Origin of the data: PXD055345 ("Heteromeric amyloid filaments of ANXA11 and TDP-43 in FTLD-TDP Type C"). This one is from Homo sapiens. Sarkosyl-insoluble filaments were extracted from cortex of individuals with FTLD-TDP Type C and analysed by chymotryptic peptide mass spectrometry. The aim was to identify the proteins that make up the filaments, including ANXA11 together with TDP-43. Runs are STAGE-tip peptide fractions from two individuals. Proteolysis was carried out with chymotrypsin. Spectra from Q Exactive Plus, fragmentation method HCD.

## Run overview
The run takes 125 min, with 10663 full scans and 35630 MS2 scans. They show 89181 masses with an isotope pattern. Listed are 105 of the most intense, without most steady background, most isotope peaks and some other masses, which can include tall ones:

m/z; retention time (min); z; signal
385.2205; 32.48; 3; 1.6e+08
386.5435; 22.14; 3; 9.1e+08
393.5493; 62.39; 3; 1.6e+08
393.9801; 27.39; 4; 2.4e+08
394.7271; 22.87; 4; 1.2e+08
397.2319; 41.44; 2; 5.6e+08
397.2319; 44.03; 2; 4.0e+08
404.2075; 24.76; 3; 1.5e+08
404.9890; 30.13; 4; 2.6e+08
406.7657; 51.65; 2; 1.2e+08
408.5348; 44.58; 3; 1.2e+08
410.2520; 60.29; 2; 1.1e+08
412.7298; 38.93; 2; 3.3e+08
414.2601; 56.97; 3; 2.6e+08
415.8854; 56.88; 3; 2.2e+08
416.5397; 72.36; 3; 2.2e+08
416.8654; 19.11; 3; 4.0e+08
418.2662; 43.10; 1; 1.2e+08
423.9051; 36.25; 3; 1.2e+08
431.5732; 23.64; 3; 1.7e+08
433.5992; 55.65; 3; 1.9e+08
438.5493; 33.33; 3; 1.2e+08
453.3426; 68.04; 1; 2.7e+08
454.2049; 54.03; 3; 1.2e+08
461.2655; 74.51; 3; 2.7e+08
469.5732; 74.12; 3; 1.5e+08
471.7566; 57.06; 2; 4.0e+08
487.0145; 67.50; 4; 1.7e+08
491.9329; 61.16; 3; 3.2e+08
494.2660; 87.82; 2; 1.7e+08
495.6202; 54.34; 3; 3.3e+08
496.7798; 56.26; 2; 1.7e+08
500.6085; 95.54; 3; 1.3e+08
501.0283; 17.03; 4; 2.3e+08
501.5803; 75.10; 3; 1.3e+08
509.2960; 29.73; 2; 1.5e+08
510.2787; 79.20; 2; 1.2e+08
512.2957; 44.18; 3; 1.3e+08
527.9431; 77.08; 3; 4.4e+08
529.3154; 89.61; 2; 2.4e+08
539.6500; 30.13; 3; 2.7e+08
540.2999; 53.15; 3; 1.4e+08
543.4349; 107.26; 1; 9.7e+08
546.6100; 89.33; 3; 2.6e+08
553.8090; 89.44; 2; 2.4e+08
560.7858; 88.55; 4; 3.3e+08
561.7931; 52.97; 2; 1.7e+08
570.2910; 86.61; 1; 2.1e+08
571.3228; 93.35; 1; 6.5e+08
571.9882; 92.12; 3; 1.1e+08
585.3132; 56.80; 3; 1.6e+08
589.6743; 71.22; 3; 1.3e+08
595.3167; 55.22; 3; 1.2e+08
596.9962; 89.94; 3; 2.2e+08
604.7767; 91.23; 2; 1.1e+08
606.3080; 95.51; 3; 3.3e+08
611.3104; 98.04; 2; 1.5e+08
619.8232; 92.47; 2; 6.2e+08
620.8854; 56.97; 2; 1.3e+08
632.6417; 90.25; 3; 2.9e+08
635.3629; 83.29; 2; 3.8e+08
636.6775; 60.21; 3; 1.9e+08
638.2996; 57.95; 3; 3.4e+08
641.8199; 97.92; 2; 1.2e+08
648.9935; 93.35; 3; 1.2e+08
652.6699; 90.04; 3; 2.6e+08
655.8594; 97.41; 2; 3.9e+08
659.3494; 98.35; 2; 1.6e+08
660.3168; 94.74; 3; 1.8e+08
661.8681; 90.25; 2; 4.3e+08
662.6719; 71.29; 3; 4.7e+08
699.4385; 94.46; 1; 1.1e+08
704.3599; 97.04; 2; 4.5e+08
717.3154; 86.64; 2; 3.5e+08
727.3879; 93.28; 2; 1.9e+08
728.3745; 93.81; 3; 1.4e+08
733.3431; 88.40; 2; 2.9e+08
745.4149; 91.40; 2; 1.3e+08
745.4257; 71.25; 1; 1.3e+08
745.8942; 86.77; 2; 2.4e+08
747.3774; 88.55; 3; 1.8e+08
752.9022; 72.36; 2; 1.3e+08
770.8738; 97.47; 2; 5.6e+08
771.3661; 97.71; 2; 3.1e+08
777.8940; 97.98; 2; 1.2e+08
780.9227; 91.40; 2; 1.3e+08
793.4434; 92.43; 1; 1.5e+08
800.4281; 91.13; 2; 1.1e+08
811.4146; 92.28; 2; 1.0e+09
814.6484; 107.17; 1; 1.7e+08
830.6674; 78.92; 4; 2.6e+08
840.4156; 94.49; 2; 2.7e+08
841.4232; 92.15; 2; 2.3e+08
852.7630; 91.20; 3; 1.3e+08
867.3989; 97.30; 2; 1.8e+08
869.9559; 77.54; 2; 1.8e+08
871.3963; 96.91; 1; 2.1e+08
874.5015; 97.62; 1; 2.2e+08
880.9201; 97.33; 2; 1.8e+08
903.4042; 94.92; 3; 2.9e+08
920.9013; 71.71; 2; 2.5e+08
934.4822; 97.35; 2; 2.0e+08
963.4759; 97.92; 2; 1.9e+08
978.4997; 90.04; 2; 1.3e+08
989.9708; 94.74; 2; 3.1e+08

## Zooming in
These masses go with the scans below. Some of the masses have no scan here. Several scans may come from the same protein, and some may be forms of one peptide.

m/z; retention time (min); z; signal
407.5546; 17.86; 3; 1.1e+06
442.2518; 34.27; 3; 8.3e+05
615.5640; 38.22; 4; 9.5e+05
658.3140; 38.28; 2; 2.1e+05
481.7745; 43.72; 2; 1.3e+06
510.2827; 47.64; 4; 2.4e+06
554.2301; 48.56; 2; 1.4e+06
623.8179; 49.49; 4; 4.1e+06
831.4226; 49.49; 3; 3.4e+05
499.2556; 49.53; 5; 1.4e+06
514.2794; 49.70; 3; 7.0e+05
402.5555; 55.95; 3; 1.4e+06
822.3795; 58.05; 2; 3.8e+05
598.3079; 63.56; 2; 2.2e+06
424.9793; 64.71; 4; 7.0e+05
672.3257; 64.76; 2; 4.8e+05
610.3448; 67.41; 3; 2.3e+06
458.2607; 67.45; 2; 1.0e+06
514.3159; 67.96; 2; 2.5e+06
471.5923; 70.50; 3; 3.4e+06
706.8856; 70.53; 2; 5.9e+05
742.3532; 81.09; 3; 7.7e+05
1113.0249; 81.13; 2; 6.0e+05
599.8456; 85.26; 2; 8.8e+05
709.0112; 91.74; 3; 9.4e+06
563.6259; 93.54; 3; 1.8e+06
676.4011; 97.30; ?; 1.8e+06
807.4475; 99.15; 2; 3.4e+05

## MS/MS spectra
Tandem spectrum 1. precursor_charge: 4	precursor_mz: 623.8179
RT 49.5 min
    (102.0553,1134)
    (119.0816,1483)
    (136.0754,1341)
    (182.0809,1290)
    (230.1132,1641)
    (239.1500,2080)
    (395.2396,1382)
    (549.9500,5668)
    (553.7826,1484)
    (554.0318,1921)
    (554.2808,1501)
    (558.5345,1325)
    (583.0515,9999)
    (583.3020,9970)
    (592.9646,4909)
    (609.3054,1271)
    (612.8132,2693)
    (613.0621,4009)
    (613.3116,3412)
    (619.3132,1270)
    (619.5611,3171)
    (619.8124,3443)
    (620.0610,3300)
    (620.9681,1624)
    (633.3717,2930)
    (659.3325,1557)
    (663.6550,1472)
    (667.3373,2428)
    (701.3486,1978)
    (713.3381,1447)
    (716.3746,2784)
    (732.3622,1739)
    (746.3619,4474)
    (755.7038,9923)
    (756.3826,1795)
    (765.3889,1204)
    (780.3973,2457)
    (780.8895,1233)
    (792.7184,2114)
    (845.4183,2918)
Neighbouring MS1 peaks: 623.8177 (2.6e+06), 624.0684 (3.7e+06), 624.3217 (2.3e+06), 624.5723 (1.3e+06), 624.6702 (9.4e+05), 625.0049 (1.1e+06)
Call: VRVTMEEASRGTPC(cam)ERPVRVY (confidence 0.90)
Source protein: Choline-phosphate cytidylyltransferase A (PCYT1A, P49585)
Marked peaks:
- 102.0553: imm. E
- 136.0754: imm. Y
- 182.0809: y(1)
- 239.1500: b(2)-NH3
- 395.2396: y(6)^2
- 549.9500: y(14)^3
- 592.9646: y(15)^3
- 619.3132: p-H2O^4
- 619.5611: p-NH3^4
- 619.8124: p-NH3^4 13C
- 620.0610: p-NH3^4 13C2
- 633.3717: y(5)
- 659.3325: b(12)^2
- 667.3373: y(11)^2
- 713.3381: y(18)^3
- 716.3746: b(6)
- 746.3619: y(19)^3
- 780.3973: y(13)-NH3^2
- 845.4183: b(7)

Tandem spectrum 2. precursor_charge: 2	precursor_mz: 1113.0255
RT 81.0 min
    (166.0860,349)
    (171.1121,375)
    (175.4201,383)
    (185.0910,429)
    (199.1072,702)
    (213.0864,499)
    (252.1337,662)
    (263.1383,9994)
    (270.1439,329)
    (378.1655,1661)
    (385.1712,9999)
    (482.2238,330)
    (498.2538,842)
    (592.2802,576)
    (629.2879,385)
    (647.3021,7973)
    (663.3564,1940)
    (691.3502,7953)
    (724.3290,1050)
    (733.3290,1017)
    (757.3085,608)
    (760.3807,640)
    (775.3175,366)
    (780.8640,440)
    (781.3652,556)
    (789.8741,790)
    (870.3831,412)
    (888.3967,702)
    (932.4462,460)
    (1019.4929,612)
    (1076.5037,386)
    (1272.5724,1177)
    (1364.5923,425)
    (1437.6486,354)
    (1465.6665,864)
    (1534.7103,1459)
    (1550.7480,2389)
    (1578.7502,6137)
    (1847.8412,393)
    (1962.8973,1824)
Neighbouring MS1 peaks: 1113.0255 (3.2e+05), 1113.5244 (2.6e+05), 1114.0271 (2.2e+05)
Call: TGGGRYVPGSSGSSNTLPTADPF (confidence 0.99)
Source protein: Phospholipase A-2-activating protein (PLAA, Q9Y263)
Marked peaks:
- 166.0860: y(1)
- 171.1121: int(PT-CO)
- 185.0910: int(DP-CO)
- 199.1072: int(PT)
- 213.0864: int(DP)
- 252.1337: int(PTA-H2O)
- 263.1383: y(2)
- 270.1439: int(PTA)
- 378.1655: y(3)
- 385.1712: int(PTAD)
- 482.2238: int(PTADP)
- 592.2802: b(6)
- 629.2879: y(6)-H2O
- 647.3021: y(6)
- 663.3564: a(7)
- 691.3502: b(7)
- 724.3290: b(16)-H2O^2
- 733.3290: b(16)^2
- 760.3807: y(7)
- 780.8640: b(17)-H2O^2
- 781.3652: b(17)-NH3^2
- 789.8741: b(17)^2
- 932.4462: b(10)
- 1019.4929: b(11)
- 1076.5037: b(12)
- 1364.5923: b(15)
- 1437.6486: y(15)
- 1465.6665: b(16)
- 1534.7103: y(16)
- 1550.7480: a(17)
- 1578.7502: b(17)
- 1962.8973: b(21)

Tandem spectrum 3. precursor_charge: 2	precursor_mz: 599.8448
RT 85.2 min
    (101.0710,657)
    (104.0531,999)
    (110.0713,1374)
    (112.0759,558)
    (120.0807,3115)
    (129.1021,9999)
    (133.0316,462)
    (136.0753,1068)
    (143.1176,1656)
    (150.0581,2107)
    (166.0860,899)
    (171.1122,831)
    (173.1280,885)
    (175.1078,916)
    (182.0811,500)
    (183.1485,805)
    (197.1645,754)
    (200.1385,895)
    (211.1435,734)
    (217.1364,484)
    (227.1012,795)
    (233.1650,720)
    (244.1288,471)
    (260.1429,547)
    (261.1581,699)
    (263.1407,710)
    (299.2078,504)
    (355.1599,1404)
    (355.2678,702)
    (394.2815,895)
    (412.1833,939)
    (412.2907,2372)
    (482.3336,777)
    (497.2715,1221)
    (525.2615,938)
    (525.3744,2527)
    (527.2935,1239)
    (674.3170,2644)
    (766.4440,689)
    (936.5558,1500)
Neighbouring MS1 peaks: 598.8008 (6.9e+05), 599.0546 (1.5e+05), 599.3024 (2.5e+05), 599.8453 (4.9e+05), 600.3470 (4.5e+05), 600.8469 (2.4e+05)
Call: AVKILPEQGLM (confidence 0.99)
Source protein: Phospholipase A-2-activating protein (PLAA, Q9Y263)
Marked peaks:
- 101.0710: imm. Q
- 104.0531: imm. M
- 143.1176: a(2)
- 150.0581: y(1)
- 171.1122: b(2)
- 263.1407: y(2)
- 299.2078: b(3)
- 355.1599: int(PEQ)
- 355.2678: int(KIL)
- 394.2815: b(4)-H2O
- 412.1833: int(PEQG)
- 412.2907: b(4)
- 525.3744: b(5)
- 674.3170: y(6)
- 936.5558: b(9)

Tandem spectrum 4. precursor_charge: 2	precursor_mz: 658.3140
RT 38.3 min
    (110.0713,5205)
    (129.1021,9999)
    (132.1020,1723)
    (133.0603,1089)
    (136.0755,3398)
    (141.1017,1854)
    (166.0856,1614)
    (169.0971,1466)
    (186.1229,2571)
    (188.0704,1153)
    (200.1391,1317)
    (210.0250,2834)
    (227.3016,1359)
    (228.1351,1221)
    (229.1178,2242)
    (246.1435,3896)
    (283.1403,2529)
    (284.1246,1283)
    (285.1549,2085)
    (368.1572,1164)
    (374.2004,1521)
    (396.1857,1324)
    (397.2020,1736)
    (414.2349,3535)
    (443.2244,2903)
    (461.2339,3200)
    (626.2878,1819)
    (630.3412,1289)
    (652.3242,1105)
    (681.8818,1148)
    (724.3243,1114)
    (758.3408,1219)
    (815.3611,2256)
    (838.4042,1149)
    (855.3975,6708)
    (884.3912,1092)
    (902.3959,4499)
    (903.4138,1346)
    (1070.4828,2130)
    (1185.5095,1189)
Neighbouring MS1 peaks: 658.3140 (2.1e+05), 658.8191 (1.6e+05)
Call: SGKTSPPC(cam)SPANL (confidence 0.90)
Source protein: Choline-phosphate cytidylyltransferase A (PCYT1A, P49585)
Marked peaks:
- 132.1020: y(1)
- 141.1017: int(PA-CO)
- 169.0971: int(PA)
- 186.1229: int(GK)
- 229.1178: y(2)-NH3
- 246.1435: y(2)
- 283.1403: int(PAN)
- 374.2004: b(4)
- 397.2020: y(4)-NH3
- 414.2349: y(4)
- 443.2244: b(5)-H2O
- 461.2339: b(5)
- 758.3408: y(7)
- 815.3611: b(8)
- 855.3975: y(8)
- 884.3912: b(9)-H2O
- 902.3959: b(9)
- 1070.4828: b(11)

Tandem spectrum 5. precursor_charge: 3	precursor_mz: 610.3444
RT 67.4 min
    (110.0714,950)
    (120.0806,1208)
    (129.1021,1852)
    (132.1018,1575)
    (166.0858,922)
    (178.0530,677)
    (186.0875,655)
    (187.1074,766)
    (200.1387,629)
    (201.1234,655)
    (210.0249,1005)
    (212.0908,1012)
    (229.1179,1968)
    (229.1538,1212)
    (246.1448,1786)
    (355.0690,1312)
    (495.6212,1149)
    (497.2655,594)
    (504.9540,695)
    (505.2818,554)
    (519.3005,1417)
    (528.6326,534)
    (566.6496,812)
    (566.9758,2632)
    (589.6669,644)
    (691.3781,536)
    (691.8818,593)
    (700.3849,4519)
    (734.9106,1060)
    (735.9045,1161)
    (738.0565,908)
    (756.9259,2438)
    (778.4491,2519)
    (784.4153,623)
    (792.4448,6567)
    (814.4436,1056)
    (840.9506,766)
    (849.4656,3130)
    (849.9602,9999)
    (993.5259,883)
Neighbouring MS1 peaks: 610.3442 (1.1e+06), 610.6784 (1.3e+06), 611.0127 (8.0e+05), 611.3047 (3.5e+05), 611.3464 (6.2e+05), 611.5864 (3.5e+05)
Call: TESARIARGKITDLANL (confidence 0.90)
Source protein: Glutamine amidotransferase-like class 1 domain-containing protein 3, mitochondrial (GATD3, P0DPI2)
Marked peaks:
- 132.1018: y(1)
- 229.1179: y(2)-NH3
- 246.1448: y(2)
- 691.3781: b(13)-H2O^2
- 691.8818: b(13)-H2O^2 13C
- 700.3849: b(13)^2
- 756.9259: b(14)^2
- 792.4448: b(15)^2
- 840.9506: b(16)-NH3^2
- 849.4656: b(16)^2

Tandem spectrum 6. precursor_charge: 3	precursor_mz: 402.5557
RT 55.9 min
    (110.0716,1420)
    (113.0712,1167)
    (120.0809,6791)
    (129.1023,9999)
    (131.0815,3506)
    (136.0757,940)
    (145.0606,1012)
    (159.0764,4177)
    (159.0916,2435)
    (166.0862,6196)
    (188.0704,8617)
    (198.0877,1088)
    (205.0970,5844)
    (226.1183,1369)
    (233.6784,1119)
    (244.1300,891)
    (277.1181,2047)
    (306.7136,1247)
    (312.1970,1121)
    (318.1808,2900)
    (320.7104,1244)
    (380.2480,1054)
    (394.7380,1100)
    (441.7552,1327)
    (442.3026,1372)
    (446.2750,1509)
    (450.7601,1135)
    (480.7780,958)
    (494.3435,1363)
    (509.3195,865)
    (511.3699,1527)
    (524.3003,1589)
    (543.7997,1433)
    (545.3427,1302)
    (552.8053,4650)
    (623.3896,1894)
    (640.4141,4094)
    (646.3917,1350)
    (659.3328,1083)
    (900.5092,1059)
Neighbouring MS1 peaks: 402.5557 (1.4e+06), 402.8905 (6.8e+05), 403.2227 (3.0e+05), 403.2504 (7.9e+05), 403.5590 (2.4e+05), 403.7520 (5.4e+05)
Call: TGSADKTVKLW (confidence 0.99)
Source protein: Phospholipase A-2-activating protein (PLAA, Q9Y263)
Marked peaks:
- 131.0815: a(2)
- 159.0764: b(2)
- 159.0916: imm. W
- 205.0970: y(1)
- 318.1808: y(2)
- 442.3026: int(TVKL)
- 446.2750: y(3)
- 480.7780: y(8)^2
- 524.3003: y(9)^2
- 543.7997: y(10)-H2O^2
- 545.3427: y(4)
- 552.8053: y(10)^2
- 646.3917: y(5)

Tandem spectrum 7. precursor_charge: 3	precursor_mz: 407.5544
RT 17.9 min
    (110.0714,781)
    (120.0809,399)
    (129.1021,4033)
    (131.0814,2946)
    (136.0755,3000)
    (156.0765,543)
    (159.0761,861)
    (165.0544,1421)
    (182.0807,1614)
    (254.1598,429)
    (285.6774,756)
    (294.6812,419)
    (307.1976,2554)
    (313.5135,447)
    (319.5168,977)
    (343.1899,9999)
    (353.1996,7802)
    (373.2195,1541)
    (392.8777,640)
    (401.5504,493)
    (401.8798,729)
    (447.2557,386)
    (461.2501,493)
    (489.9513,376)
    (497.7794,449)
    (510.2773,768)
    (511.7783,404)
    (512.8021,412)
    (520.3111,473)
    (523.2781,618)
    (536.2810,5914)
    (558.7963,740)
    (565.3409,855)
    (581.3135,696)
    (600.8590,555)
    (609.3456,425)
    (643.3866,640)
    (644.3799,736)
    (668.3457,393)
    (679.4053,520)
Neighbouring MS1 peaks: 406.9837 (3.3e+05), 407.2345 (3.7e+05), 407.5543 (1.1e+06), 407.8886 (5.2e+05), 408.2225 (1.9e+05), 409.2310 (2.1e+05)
Call: SARVRDPRTY (confidence 0.90)
Source protein: Protein transport protein Sec16A (SEC16A, O15027)
Marked peaks:
- 131.0814: a(2)
- 136.0755: imm. Y
- 159.0761: b(2)
- 182.0807: y(1)
- 254.1598: int(PR)
- 285.6774: b(5)^2
- 343.1899: b(6)^2
- 401.5504: p-H2O^3
- 401.8798: p-NH3^3
- 461.2501: b(8)-NH3^2
- 511.7783: b(9)-NH3^2
- 523.2781: y(8)-NH3^2
- 536.2810: y(4)
- 558.7963: y(9)-NH3^2
- 668.3457: b(6)-NH3

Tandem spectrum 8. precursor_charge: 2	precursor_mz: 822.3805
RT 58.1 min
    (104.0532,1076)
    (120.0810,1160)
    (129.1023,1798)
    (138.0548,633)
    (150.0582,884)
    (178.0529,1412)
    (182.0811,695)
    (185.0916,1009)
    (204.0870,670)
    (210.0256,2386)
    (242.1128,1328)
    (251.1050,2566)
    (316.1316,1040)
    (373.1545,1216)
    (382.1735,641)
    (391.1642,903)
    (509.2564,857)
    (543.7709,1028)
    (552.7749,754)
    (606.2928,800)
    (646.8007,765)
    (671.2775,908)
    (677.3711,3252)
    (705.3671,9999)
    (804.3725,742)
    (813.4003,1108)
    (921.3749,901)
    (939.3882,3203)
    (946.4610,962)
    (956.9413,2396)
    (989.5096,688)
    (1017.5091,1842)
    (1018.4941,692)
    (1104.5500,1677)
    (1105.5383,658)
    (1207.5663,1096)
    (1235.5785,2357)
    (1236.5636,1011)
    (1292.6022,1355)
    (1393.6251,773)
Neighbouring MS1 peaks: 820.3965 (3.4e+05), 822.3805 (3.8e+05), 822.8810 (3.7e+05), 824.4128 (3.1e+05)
Call: TGAGRYVPGSASMGTTM (confidence 0.99)
Source protein: Phospholipase A-2-activating protein (PLAA, Q9Y263)
Marked peaks:
- 104.0532: imm. M
- 150.0582: y(1)
- 242.1128: int(PGS)
- 251.1050: y(2)
- 391.1642: y(4)-H2O
- 509.2564: b(11)^2
- 543.7709: b(12)-H2O^2
- 552.7749: b(12)^2
- 606.2928: b(6)
- 646.8007: b(14)^2
- 677.3711: a(7)
- 705.3671: b(7)
- 921.3749: y(10)-H2O
- 939.3882: y(10)
- 946.4610: b(10)
- 989.5096: a(11)
- 1017.5091: b(11)
- 1104.5500: b(12)
- 1235.5785: b(13)
- 1292.6022: b(14)
- 1393.6251: b(15)

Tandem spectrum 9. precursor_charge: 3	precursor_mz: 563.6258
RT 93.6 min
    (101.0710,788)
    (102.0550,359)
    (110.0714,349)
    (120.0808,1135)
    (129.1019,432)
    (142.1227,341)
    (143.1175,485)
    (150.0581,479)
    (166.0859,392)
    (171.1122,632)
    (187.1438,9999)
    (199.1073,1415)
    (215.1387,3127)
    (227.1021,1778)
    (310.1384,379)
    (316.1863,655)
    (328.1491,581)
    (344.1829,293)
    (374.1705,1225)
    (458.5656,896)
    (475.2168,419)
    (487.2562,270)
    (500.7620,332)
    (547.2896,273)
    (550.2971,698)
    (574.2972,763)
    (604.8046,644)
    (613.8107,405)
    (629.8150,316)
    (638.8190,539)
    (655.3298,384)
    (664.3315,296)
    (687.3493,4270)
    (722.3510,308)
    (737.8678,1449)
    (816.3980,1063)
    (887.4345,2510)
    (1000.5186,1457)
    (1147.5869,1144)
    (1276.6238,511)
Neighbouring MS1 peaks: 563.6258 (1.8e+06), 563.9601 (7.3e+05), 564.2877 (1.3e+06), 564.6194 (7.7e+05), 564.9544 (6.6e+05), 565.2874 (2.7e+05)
Call: TLTPEFLAEHRIDF (confidence 0.99)
Source protein: Choline-phosphate cytidylyltransferase A (PCYT1A, P49585)
Marked peaks:
- 102.0550: imm. E
- 110.0714: imm. H
- 120.0808: imm. F
- 166.0859: y(1)
- 171.1122: int(TP-CO)
- 187.1438: a(2)
- 199.1073: int(TP)
- 215.1387: b(2)
- 227.1021: int(PE)
- 310.1384: int(TPE-H2O)
- 316.1863: b(3)
- 328.1491: int(TPE)
- 344.1829: y(5)^2
- 374.1705: int(PEF)
- 458.5656: y(11)^3
- 475.2168: int(TPEF)
- 487.2562: int(PEFL)
- 500.7620: y(8)^2
- 550.2971: y(4)
- 574.2972: y(9)^2
- 629.8150: y(10)-H2O^2
- 638.8190: y(10)^2
- 687.3493: y(5)
- 737.8678: y(12)^2
- 816.3980: y(6)
- 887.4345: y(7)
- 1000.5186: y(8)
- 1147.5869: y(9)
- 1276.6238: y(10)

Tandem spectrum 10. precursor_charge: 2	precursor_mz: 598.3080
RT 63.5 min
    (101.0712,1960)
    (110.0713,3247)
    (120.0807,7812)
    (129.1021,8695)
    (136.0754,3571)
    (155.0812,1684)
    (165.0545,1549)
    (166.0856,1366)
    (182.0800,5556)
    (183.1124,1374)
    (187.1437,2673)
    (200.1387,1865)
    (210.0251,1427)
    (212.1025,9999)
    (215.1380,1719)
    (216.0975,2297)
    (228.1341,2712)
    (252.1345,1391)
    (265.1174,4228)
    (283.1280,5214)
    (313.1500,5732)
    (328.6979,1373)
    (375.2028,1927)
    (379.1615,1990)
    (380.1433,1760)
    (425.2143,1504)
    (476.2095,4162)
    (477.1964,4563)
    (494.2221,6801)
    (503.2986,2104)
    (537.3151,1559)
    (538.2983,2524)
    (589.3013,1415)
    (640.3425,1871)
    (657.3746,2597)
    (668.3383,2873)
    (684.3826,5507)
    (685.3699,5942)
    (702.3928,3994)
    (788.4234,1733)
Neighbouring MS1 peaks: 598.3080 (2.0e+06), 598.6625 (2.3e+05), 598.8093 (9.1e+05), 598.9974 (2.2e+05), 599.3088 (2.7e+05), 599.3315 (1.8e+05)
Call: QAKNLFPNTY (confidence 0.90)
Source protein: Choline-phosphate cytidylyltransferase A (PCYT1A, P49585)
Marked peaks:
- 101.0712: a(1)
- 120.0807: imm. F
- 136.0754: imm. Y
- 182.0800: y(1)
- 200.1387: int(AK)
- 212.1025: int(PN)
- 216.0975: int(NT)
- 228.1341: int(NL)
- 265.1174: y(2)-H2O
- 283.1280: y(2)
- 313.1500: int(PNT)
- 375.2028: int(NLF)
- 379.1615: y(3)-H2O
- 380.1433: y(3)-NH3
- 425.2143: b(4)-NH3
- 476.2095: y(4)-H2O
- 477.1964: y(4)-NH3
- 494.2221: y(4)
- 503.2986: int(KNLF)
- 537.3151: b(5)-H2O
- 538.2983: b(5)-NH3
- 589.3013: p-H2O^2
- 684.3826: b(6)-H2O
- 685.3699: b(6)-NH3
- 702.3928: b(6)

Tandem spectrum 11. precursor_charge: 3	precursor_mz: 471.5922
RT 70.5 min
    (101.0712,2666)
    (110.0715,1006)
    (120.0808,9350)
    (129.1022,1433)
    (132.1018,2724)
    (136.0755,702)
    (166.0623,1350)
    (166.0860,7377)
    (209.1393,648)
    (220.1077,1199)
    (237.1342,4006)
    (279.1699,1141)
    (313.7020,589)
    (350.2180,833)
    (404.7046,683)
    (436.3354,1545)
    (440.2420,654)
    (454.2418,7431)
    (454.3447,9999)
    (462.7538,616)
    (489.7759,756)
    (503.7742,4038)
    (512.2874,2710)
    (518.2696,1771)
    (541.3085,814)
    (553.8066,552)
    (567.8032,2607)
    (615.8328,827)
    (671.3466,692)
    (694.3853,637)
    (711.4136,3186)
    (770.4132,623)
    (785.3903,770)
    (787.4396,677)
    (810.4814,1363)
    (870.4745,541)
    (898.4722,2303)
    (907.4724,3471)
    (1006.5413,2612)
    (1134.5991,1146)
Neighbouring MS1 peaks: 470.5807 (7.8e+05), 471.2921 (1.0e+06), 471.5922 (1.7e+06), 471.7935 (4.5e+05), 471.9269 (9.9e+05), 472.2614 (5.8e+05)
Call: VHLSRGGAEVQIF (confidence 0.99)
Source protein: Glutamine amidotransferase-like class 1 domain-containing protein 3, mitochondrial (GATD3, P0DPI2)
Marked peaks:
- 101.0712: imm. Q
- 110.0715: imm. H
- 120.0808: imm. F
- 166.0860: y(1)
- 209.1393: a(2)
- 237.1342: b(2)
- 279.1699: y(2)
- 350.2180: b(3)
- 454.2418: b(9)^2
- 503.7742: b(10)^2
- 567.8032: b(11)^2
- 615.8328: b(12)-NH3^2
- 907.4724: b(9)
- 1006.5413: b(10)
- 1134.5991: b(11)

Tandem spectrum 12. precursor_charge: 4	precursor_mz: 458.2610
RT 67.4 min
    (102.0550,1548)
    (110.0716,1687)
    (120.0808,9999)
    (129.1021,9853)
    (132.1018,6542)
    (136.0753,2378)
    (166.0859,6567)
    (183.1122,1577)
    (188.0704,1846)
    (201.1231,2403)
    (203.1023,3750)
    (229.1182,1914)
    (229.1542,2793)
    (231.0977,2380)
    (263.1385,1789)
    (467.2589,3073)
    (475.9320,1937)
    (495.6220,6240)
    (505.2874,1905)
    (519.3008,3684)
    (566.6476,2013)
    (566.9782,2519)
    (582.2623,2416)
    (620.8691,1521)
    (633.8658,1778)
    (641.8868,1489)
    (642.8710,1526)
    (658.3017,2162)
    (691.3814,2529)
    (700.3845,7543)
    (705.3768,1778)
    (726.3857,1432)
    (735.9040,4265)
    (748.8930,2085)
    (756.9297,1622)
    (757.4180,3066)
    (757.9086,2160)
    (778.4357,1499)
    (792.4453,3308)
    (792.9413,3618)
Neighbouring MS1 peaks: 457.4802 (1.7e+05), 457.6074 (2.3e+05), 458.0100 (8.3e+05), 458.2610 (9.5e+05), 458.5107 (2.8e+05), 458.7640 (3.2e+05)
Call: TESARIARGKITDLANL via the M+1 peak (confidence 0.90)
Source protein: Glutamine amidotransferase-like class 1 domain-containing protein 3, mitochondrial (GATD3, P0DPI2)
Marked peaks:
- 102.0550: imm. E
- 132.1018: y(1)
- 203.1023: a(2)
- 229.1182: y(2)-NH3
- 231.0977: b(2)
- 467.2589: b(13)^3
- 566.6476: b(16)^3
- 566.9782: b(16)^3 13C
- 633.8658: b(12)-H2O^2
- 642.8710: b(12)^2
- 691.3814: b(13)-H2O^2
- 700.3845: b(13)^2
- 756.9297: b(14)^2
- 792.4453: b(15)^2
- 792.9413: b(15)^2 13C

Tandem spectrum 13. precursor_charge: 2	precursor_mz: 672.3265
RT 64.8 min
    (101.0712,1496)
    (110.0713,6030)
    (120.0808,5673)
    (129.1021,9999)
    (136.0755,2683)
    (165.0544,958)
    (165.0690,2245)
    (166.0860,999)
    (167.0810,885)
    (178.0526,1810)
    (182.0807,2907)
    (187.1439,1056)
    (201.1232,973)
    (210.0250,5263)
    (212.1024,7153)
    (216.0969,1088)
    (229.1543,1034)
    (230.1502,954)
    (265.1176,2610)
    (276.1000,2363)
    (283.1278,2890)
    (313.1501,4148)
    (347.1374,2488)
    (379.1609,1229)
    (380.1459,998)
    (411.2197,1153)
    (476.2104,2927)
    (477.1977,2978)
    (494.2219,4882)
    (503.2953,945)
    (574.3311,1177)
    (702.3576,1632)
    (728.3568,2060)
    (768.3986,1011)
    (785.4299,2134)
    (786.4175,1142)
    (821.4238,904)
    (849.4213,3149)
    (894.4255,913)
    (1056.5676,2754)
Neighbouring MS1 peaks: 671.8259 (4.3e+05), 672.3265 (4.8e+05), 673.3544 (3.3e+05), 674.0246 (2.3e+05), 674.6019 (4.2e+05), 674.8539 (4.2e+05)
Call: M(ox)QAKNLFPNTY via the M+1 peak (confidence 0.99)
Source protein: Choline-phosphate cytidylyltransferase A (PCYT1A, P49585)
Marked peaks:
- 101.0712: imm. Q
- 120.0808: imm. F
- 136.0755: imm. Y
- 182.0807: y(1)
- 212.1024: b(2)-CH4SO
- 265.1176: y(2)-H2O
- 276.1000: b(2)
- 283.1278: y(2)
- 313.1501: int(PNT)
- 347.1374: b(3)
- 379.1609: y(3)-H2O
- 380.1459: y(3)-NH3
- 476.2104: y(4)-H2O
- 477.1977: y(4)-NH3
- 494.2219: y(4)
- 503.2953: int(KNLF)
- 702.3576: b(6)
- 785.4299: b(7)-CH4SO
- 849.4213: b(7)

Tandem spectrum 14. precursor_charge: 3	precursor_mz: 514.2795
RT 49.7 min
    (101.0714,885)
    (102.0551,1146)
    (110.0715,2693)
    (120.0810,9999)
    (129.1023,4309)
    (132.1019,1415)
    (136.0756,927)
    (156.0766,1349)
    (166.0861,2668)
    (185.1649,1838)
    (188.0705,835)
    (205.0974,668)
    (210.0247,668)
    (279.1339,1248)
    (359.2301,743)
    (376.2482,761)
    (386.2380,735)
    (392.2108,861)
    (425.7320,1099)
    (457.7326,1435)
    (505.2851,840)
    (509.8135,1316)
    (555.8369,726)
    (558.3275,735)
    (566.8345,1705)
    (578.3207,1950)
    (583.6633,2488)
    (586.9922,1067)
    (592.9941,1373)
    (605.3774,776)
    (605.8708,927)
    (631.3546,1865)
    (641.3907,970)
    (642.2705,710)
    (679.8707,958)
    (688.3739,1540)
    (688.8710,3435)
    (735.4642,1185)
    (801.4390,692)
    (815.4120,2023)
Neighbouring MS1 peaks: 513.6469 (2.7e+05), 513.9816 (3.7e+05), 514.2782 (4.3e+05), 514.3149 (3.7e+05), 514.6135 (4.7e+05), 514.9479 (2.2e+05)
Call: RLSIKHPSVNENF (confidence 0.90)
Source protein: Phospholipase A-2-activating protein (PLAA, Q9Y263)
Marked peaks:
- 102.0551: imm. E
- 110.0715: imm. H
- 120.0810: imm. F
- 166.0861: y(1)
- 359.2301: b(6)-H2O^2
- 509.8135: b(9)^2
- 558.3275: b(10)-NH3^2
- 566.8345: b(10)^2
- 631.3546: b(11)^2
- 679.8707: b(12)-NH3^2
- 688.3739: b(12)^2
- 735.4642: b(6)

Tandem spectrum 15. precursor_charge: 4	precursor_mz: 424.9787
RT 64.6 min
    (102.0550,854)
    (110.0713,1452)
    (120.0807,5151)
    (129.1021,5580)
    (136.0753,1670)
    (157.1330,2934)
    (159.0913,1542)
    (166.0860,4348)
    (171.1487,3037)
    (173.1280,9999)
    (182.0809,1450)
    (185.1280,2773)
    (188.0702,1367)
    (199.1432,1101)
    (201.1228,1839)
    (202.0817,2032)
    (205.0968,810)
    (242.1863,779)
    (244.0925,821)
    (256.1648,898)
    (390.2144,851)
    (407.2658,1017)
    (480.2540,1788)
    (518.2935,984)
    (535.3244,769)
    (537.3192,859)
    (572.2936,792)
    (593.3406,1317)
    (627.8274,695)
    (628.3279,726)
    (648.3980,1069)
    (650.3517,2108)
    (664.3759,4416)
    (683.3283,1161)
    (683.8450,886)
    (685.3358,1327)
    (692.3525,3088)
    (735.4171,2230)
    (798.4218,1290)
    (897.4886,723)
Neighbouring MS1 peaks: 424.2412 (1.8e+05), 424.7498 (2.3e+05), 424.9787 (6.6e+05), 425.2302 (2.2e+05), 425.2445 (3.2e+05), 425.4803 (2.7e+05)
Call: ISIEDNKVLGTHKGW (confidence 0.99)
Source protein: Mitochondrial tRNA-specific 2-thiouridylase 1 (TRMU, O75648)
Marked peaks:
- 102.0550: imm. E
- 110.0713: imm. H
- 159.0913: imm. W
- 173.1280: a(2)
- 201.1228: b(2)
- 205.0968: y(1)
- 390.2144: y(3)
- 627.8274: y(11)^2
- 628.3279: y(5)
- 683.8450: y(12)-NH3^2
- 685.3358: y(6)
- 692.3525: y(12)^2
- 798.4218: y(7)
- 897.4886: y(8)

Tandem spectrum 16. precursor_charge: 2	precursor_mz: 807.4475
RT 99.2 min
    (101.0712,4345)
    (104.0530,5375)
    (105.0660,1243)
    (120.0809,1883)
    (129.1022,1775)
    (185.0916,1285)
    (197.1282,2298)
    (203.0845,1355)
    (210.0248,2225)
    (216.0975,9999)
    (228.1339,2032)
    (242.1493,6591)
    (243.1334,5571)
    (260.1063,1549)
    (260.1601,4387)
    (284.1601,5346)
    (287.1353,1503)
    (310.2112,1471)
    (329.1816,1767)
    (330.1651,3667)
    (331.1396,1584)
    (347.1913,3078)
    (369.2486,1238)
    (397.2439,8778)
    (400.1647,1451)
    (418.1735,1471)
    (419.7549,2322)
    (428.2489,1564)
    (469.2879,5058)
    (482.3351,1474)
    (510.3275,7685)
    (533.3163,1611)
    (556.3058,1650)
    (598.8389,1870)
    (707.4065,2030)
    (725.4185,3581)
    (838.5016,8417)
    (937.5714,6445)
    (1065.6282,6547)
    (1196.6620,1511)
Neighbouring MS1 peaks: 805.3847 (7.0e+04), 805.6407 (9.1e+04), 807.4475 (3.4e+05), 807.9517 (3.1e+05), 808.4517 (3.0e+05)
Call: SPVLISQLVQMASQL (confidence 0.99)
Source protein: Protein transport protein Sec16A (SEC16A, O15027)
Marked peaks:
- 101.0712: imm. Q
- 104.0530: imm. M
- 185.0916: b(2)
- 197.1282: int(PV)
- 203.0845: int(MA)
- 216.0975: int(SQ)
- 228.1339: int(VQ)
- 242.1493: y(2)-H2O
- 243.1334: y(2)-NH3
- 260.1063: int(QM)
- 260.1601: y(2)
- 284.1601: b(3)
- 287.1353: int(ASQ)
- 310.2112: int(PVL)
- 329.1816: y(3)-H2O
- 330.1651: y(3)-NH3
- 347.1913: y(3)
- 369.2486: a(4)
- 397.2439: b(4)
- 418.1735: int(QMAS)
- 428.2489: int(SQLV)
- 482.3351: a(5)
- 510.3275: b(5)
- 707.4065: b(7)-H2O
- 725.4185: b(7)
- 838.5016: b(8)
- 937.5714: b(9)
- 1065.6282: b(10)
- 1196.6620: b(11)

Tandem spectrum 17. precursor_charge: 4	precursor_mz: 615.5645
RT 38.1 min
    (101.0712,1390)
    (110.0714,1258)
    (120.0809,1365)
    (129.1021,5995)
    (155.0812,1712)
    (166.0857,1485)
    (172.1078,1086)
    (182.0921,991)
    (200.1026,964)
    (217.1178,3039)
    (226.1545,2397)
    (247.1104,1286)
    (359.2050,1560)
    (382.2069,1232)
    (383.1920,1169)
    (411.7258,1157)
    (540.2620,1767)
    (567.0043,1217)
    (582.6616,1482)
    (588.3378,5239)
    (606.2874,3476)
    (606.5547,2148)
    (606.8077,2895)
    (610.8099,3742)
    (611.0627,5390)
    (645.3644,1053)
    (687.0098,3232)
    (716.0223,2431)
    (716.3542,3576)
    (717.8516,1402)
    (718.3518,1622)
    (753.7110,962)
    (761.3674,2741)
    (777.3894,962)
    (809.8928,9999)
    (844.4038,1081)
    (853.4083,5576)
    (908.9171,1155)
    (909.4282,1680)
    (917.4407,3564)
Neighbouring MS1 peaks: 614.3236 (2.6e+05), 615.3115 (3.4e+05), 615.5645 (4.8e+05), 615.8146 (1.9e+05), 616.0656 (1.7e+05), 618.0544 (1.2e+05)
Call: QAISPKQSPSSSPTRERSPSPSF via the M+1 peak (confidence 0.90)
Source protein: Choline-phosphate cytidylyltransferase A (PCYT1A, P49585)
Marked peaks:
- 101.0712: a(1)
- 120.0809: imm. F
- 166.0857: y(1)
- 172.1078: a(2)
- 182.0921: b(2)-H2O
- 200.1026: b(2)
- 226.1545: int(PK)
- 382.2069: b(4)-H2O
- 383.1920: b(4)-NH3
- 411.7258: b(8)-H2O^2
- 540.2620: y(15)^3
- 610.8099: p-H2O^4
- 611.0627: p-H2O^4 13C
- 687.0098: y(19)^3
- 716.0223: y(20)^3
- 716.3542: y(20)^3 13C
- 717.8516: y(13)^2
- 718.3518: y(13)^2 13C
- 753.7110: y(21)^3
- 761.3674: y(14)^2
- 777.3894: y(7)
- 809.8928: y(15)^2
- 844.4038: y(16)-H2O^2
- 853.4083: y(16)^2
- 908.9171: y(17)-NH3^2
- 917.4407: y(17)^2

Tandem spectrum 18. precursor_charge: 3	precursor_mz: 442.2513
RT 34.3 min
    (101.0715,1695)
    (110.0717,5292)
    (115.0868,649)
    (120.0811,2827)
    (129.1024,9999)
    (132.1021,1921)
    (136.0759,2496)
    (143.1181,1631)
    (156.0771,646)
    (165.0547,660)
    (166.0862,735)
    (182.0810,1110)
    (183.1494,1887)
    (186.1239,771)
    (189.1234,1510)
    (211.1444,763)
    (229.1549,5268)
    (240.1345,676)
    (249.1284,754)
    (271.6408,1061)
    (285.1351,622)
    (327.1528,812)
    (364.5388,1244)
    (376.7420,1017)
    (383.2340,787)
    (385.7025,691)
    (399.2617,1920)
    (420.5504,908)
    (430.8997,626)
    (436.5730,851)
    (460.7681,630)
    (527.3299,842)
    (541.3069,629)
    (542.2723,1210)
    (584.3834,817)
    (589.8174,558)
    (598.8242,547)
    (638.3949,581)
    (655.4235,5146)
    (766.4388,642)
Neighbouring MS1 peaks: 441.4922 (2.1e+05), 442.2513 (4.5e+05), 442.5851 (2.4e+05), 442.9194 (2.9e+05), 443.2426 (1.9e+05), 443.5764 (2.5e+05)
Call: KEFHQAGKPIGL (confidence 0.99)
Source protein: Glutamine amidotransferase-like class 1 domain-containing protein 3, mitochondrial (GATD3, P0DPI2)
Marked peaks:
- 101.0715: imm. Q
- 110.0717: imm. H
- 120.0811: imm. F
- 132.1021: y(1)
- 183.1494: int(PI-CO)
- 186.1239: int(GK)
- 189.1234: y(2)
- 211.1444: int(PI)
- 240.1345: b(2)-H2O
- 271.6408: b(4)^2
- 285.1351: int(FH)
- 327.1528: b(5)-NH3^2
- 399.2617: y(4)
- 436.5730: p-NH3^3
- 460.7681: y(9)^2
- 542.2723: b(4)
- 584.3834: y(6)
- 589.8174: y(11)-H2O^2
- 598.8242: y(11)^2
- 638.3949: y(7)-NH3
- 655.4235: y(7)
- 766.4388: y(8)-NH3

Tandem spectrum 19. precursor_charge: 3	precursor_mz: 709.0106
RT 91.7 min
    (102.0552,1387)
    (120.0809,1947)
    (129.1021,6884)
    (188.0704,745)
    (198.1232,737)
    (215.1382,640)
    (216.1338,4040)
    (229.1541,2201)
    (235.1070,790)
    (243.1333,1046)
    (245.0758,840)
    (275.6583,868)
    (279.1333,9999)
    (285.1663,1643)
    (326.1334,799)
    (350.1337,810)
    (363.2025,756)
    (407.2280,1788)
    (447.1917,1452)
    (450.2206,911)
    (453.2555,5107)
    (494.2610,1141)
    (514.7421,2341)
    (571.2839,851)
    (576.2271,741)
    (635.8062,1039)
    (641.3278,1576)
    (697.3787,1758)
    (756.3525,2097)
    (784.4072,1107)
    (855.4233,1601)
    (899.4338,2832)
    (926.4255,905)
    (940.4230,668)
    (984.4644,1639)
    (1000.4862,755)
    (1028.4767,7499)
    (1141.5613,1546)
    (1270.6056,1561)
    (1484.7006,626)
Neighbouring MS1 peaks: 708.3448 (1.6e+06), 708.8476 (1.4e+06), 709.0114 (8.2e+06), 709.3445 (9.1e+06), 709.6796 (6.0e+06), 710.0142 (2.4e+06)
Call: RQPAPFSDEIEVDFSKPY (confidence 0.99)
Source protein: Choline-phosphate cytidylyltransferase A (PCYT1A, P49585)
Marked peaks:
- 102.0552: imm. E
- 120.0809: imm. F
- 198.1232: int(SK-H2O)
- 215.1382: int(EI-CO)
- 216.1338: int(SK)
- 235.1070: int(FS)
- 243.1333: int(EI)
- 245.0758: int(DE)
- 275.6583: b(5)^2
- 279.1333: y(2)
- 285.1663: b(2)
- 350.1337: int(FSD)
- 363.2025: int(FSK)
- 407.2280: y(3)
- 450.2206: b(8)^2
- 453.2555: b(4)
- 494.2610: y(4)
- 514.7421: b(9)^2
- 571.2839: b(10)^2
- 576.2271: int(PFSDE)
- 635.8062: b(11)^2
- 641.3278: y(5)
- 697.3787: b(6)
- 756.3525: y(6)
- 784.4072: b(7)
- 855.4233: y(7)
- 899.4338: b(8)
- 984.4644: y(8)
- 1000.4862: a(9)
- 1028.4767: b(9)
- 1141.5613: b(10)
- 1270.6056: b(11)
- 1484.7006: b(13)

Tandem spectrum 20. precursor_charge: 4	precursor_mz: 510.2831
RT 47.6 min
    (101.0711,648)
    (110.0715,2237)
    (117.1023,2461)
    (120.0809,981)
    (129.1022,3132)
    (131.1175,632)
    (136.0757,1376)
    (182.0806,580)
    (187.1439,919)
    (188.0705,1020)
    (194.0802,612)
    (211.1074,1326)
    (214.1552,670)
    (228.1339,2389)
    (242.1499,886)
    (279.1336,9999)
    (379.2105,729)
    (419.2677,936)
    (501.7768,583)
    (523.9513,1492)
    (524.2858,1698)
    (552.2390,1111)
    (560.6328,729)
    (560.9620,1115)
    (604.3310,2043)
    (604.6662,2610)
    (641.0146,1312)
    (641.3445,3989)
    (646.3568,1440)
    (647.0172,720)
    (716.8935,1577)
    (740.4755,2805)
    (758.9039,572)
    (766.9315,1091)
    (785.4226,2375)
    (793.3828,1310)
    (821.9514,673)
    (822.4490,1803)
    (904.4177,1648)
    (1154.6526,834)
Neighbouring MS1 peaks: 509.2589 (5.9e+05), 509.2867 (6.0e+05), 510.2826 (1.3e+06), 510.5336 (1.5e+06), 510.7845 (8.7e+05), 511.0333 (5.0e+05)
Call: VQLQHGEIDKRVEVKPY (confidence 0.90)
Source protein: Cytoplasmic polyadenylation element-binding protein 4 (CPEB4, Q17RY0)
Marked peaks:
- 101.0711: imm. Q
- 110.0715: imm. H
- 136.0757: imm. Y
- 182.0806: y(1)
- 211.1074: b(2)-NH3
- 214.1552: int(QL-CO)
- 228.1339: b(2)
- 242.1499: int(QL)
- 279.1336: y(2)
- 379.2105: int(LQH)
- 523.9513: y(13)^3
- 524.2858: y(13)^3 13C
- 604.3310: y(15)^3
- 604.6662: y(15)^3 13C
- 647.0172: y(16)^3
- 716.8935: y(12)^2
- 785.4226: y(13)^2

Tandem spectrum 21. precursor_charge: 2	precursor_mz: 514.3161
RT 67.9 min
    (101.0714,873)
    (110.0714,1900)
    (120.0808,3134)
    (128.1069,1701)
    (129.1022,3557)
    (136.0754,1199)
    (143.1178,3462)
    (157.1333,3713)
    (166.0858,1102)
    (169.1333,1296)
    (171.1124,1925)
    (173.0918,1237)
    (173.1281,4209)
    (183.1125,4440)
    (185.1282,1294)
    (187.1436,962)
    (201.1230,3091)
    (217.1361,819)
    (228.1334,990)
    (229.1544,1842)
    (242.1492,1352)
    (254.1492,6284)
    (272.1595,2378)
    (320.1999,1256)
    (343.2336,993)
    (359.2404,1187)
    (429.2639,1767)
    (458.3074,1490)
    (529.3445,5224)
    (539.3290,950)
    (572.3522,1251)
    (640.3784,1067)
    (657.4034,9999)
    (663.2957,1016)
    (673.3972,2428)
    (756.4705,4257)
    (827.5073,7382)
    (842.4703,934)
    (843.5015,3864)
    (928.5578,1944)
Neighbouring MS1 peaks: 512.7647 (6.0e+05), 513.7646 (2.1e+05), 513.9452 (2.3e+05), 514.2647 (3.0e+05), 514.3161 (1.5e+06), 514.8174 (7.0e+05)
Call: VTAVQAVRAL (confidence 0.99)
Source protein: Mitochondrial tRNA-specific 2-thiouridylase 1 (TRMU, O75648)
Marked peaks:
- 101.0714: imm. Q
- 143.1178: int(AV-CO)
- 171.1124: int(AV)
- 173.0918: int(TA)
- 173.1281: a(2)
- 183.1125: b(2)-H2O
- 185.1282: y(2)-H2O
- 201.1230: b(2)
- 228.1334: int(VQ)
- 254.1492: b(3)-H2O
- 272.1595: b(3)
- 359.2404: y(3)
- 458.3074: y(4)
- 529.3445: y(5)
- 640.3784: y(6)-NH3
- 657.4034: y(6)
- 756.4705: y(7)
- 827.5073: y(8)
- 928.5578: y(9)

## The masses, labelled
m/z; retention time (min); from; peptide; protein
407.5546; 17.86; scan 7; SARVRDPRTY; SEC16A
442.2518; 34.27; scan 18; KEFHQAGKPIGL; GATD3
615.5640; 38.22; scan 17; QAISPKQSPSSSPTRERSPSPSF via the M+1 peak; PCYT1A
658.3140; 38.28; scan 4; SGKTSPPC(cam)SPANL; PCYT1A
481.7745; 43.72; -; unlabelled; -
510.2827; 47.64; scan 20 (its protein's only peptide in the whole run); VQLQHGEIDKRVEVKPY; CPEB4 (rests on one peptide)
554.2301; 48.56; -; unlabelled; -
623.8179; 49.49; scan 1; VRVTMEEASRGTPC(cam)ERPVRVY; PCYT1A
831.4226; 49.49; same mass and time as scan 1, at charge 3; VRVTMEEASRGTPC(cam)ERPVRVY; PCYT1A
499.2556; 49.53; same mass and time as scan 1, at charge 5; VRVTMEEASRGTPC(cam)ERPVRVY; PCYT1A
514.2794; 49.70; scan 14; RLSIKHPSVNENF; PLAA
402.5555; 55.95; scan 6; TGSADKTVKLW; PLAA
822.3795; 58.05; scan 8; TGAGRYVPGSASMGTTM; PLAA
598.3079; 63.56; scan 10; QAKNLFPNTY; PCYT1A
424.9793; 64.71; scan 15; ISIEDNKVLGTHKGW; TRMU
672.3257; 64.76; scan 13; M(ox)QAKNLFPNTY via the M+1 peak; PCYT1A
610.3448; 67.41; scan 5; TESARIARGKITDLANL; GATD3
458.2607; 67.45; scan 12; TESARIARGKITDLANL via the M+1 peak; GATD3
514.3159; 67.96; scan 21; VTAVQAVRAL; TRMU
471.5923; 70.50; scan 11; VHLSRGGAEVQIF; GATD3
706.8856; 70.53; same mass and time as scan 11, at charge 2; VHLSRGGAEVQIF; GATD3
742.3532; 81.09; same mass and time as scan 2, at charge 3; TGGGRYVPGSSGSSNTLPTADPF; PLAA
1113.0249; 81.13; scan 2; TGGGRYVPGSSGSSNTLPTADPF; PLAA
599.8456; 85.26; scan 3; AVKILPEQGLM; PLAA
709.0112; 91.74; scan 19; RQPAPFSDEIEVDFSKPY; PCYT1A
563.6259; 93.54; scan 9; TLTPEFLAEHRIDF; PCYT1A
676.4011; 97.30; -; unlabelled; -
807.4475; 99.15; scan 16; SPVLISQLVQMASQL; SEC16A

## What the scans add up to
- Scans 1, 4, 9, 10, 13, 17 and 19: 7 peptides of Choline-phosphate cytidylyltransferase A (PCYT1A, P49585). These scans cover residues 42-80, 97-107, 152-165, 312-334 and 339-351 of its 367 residues.
- Scans 2, 3, 6, 8 and 14: 5 peptides of Phospholipase A-2-activating protein (PLAA, Q9Y263). These scans cover residues 156-166, 168-178, 472-511 and 618-630 of its 795 residues.
- Scans 5, 11, 12 and 18: 3 peptides of Glutamine amidotransferase-like class 1 domain-containing protein 3, mitochondrial (GATD3, P0DPI2). These scans cover residues 68-80, 107-123 and 164-175 of its 268 residues.
- Scans 7 and 16: 2 peptides of Protein transport protein Sec16A (SEC16A, O15027). These scans cover residues 1278-1287 and 1841-1855 of its 2357 residues.
- Scans 15 and 21: 2 peptides of Mitochondrial tRNA-specific 2-thiouridylase 1 (TRMU, O75648). These scans cover residues 245-259 and 354-363 of its 421 residues.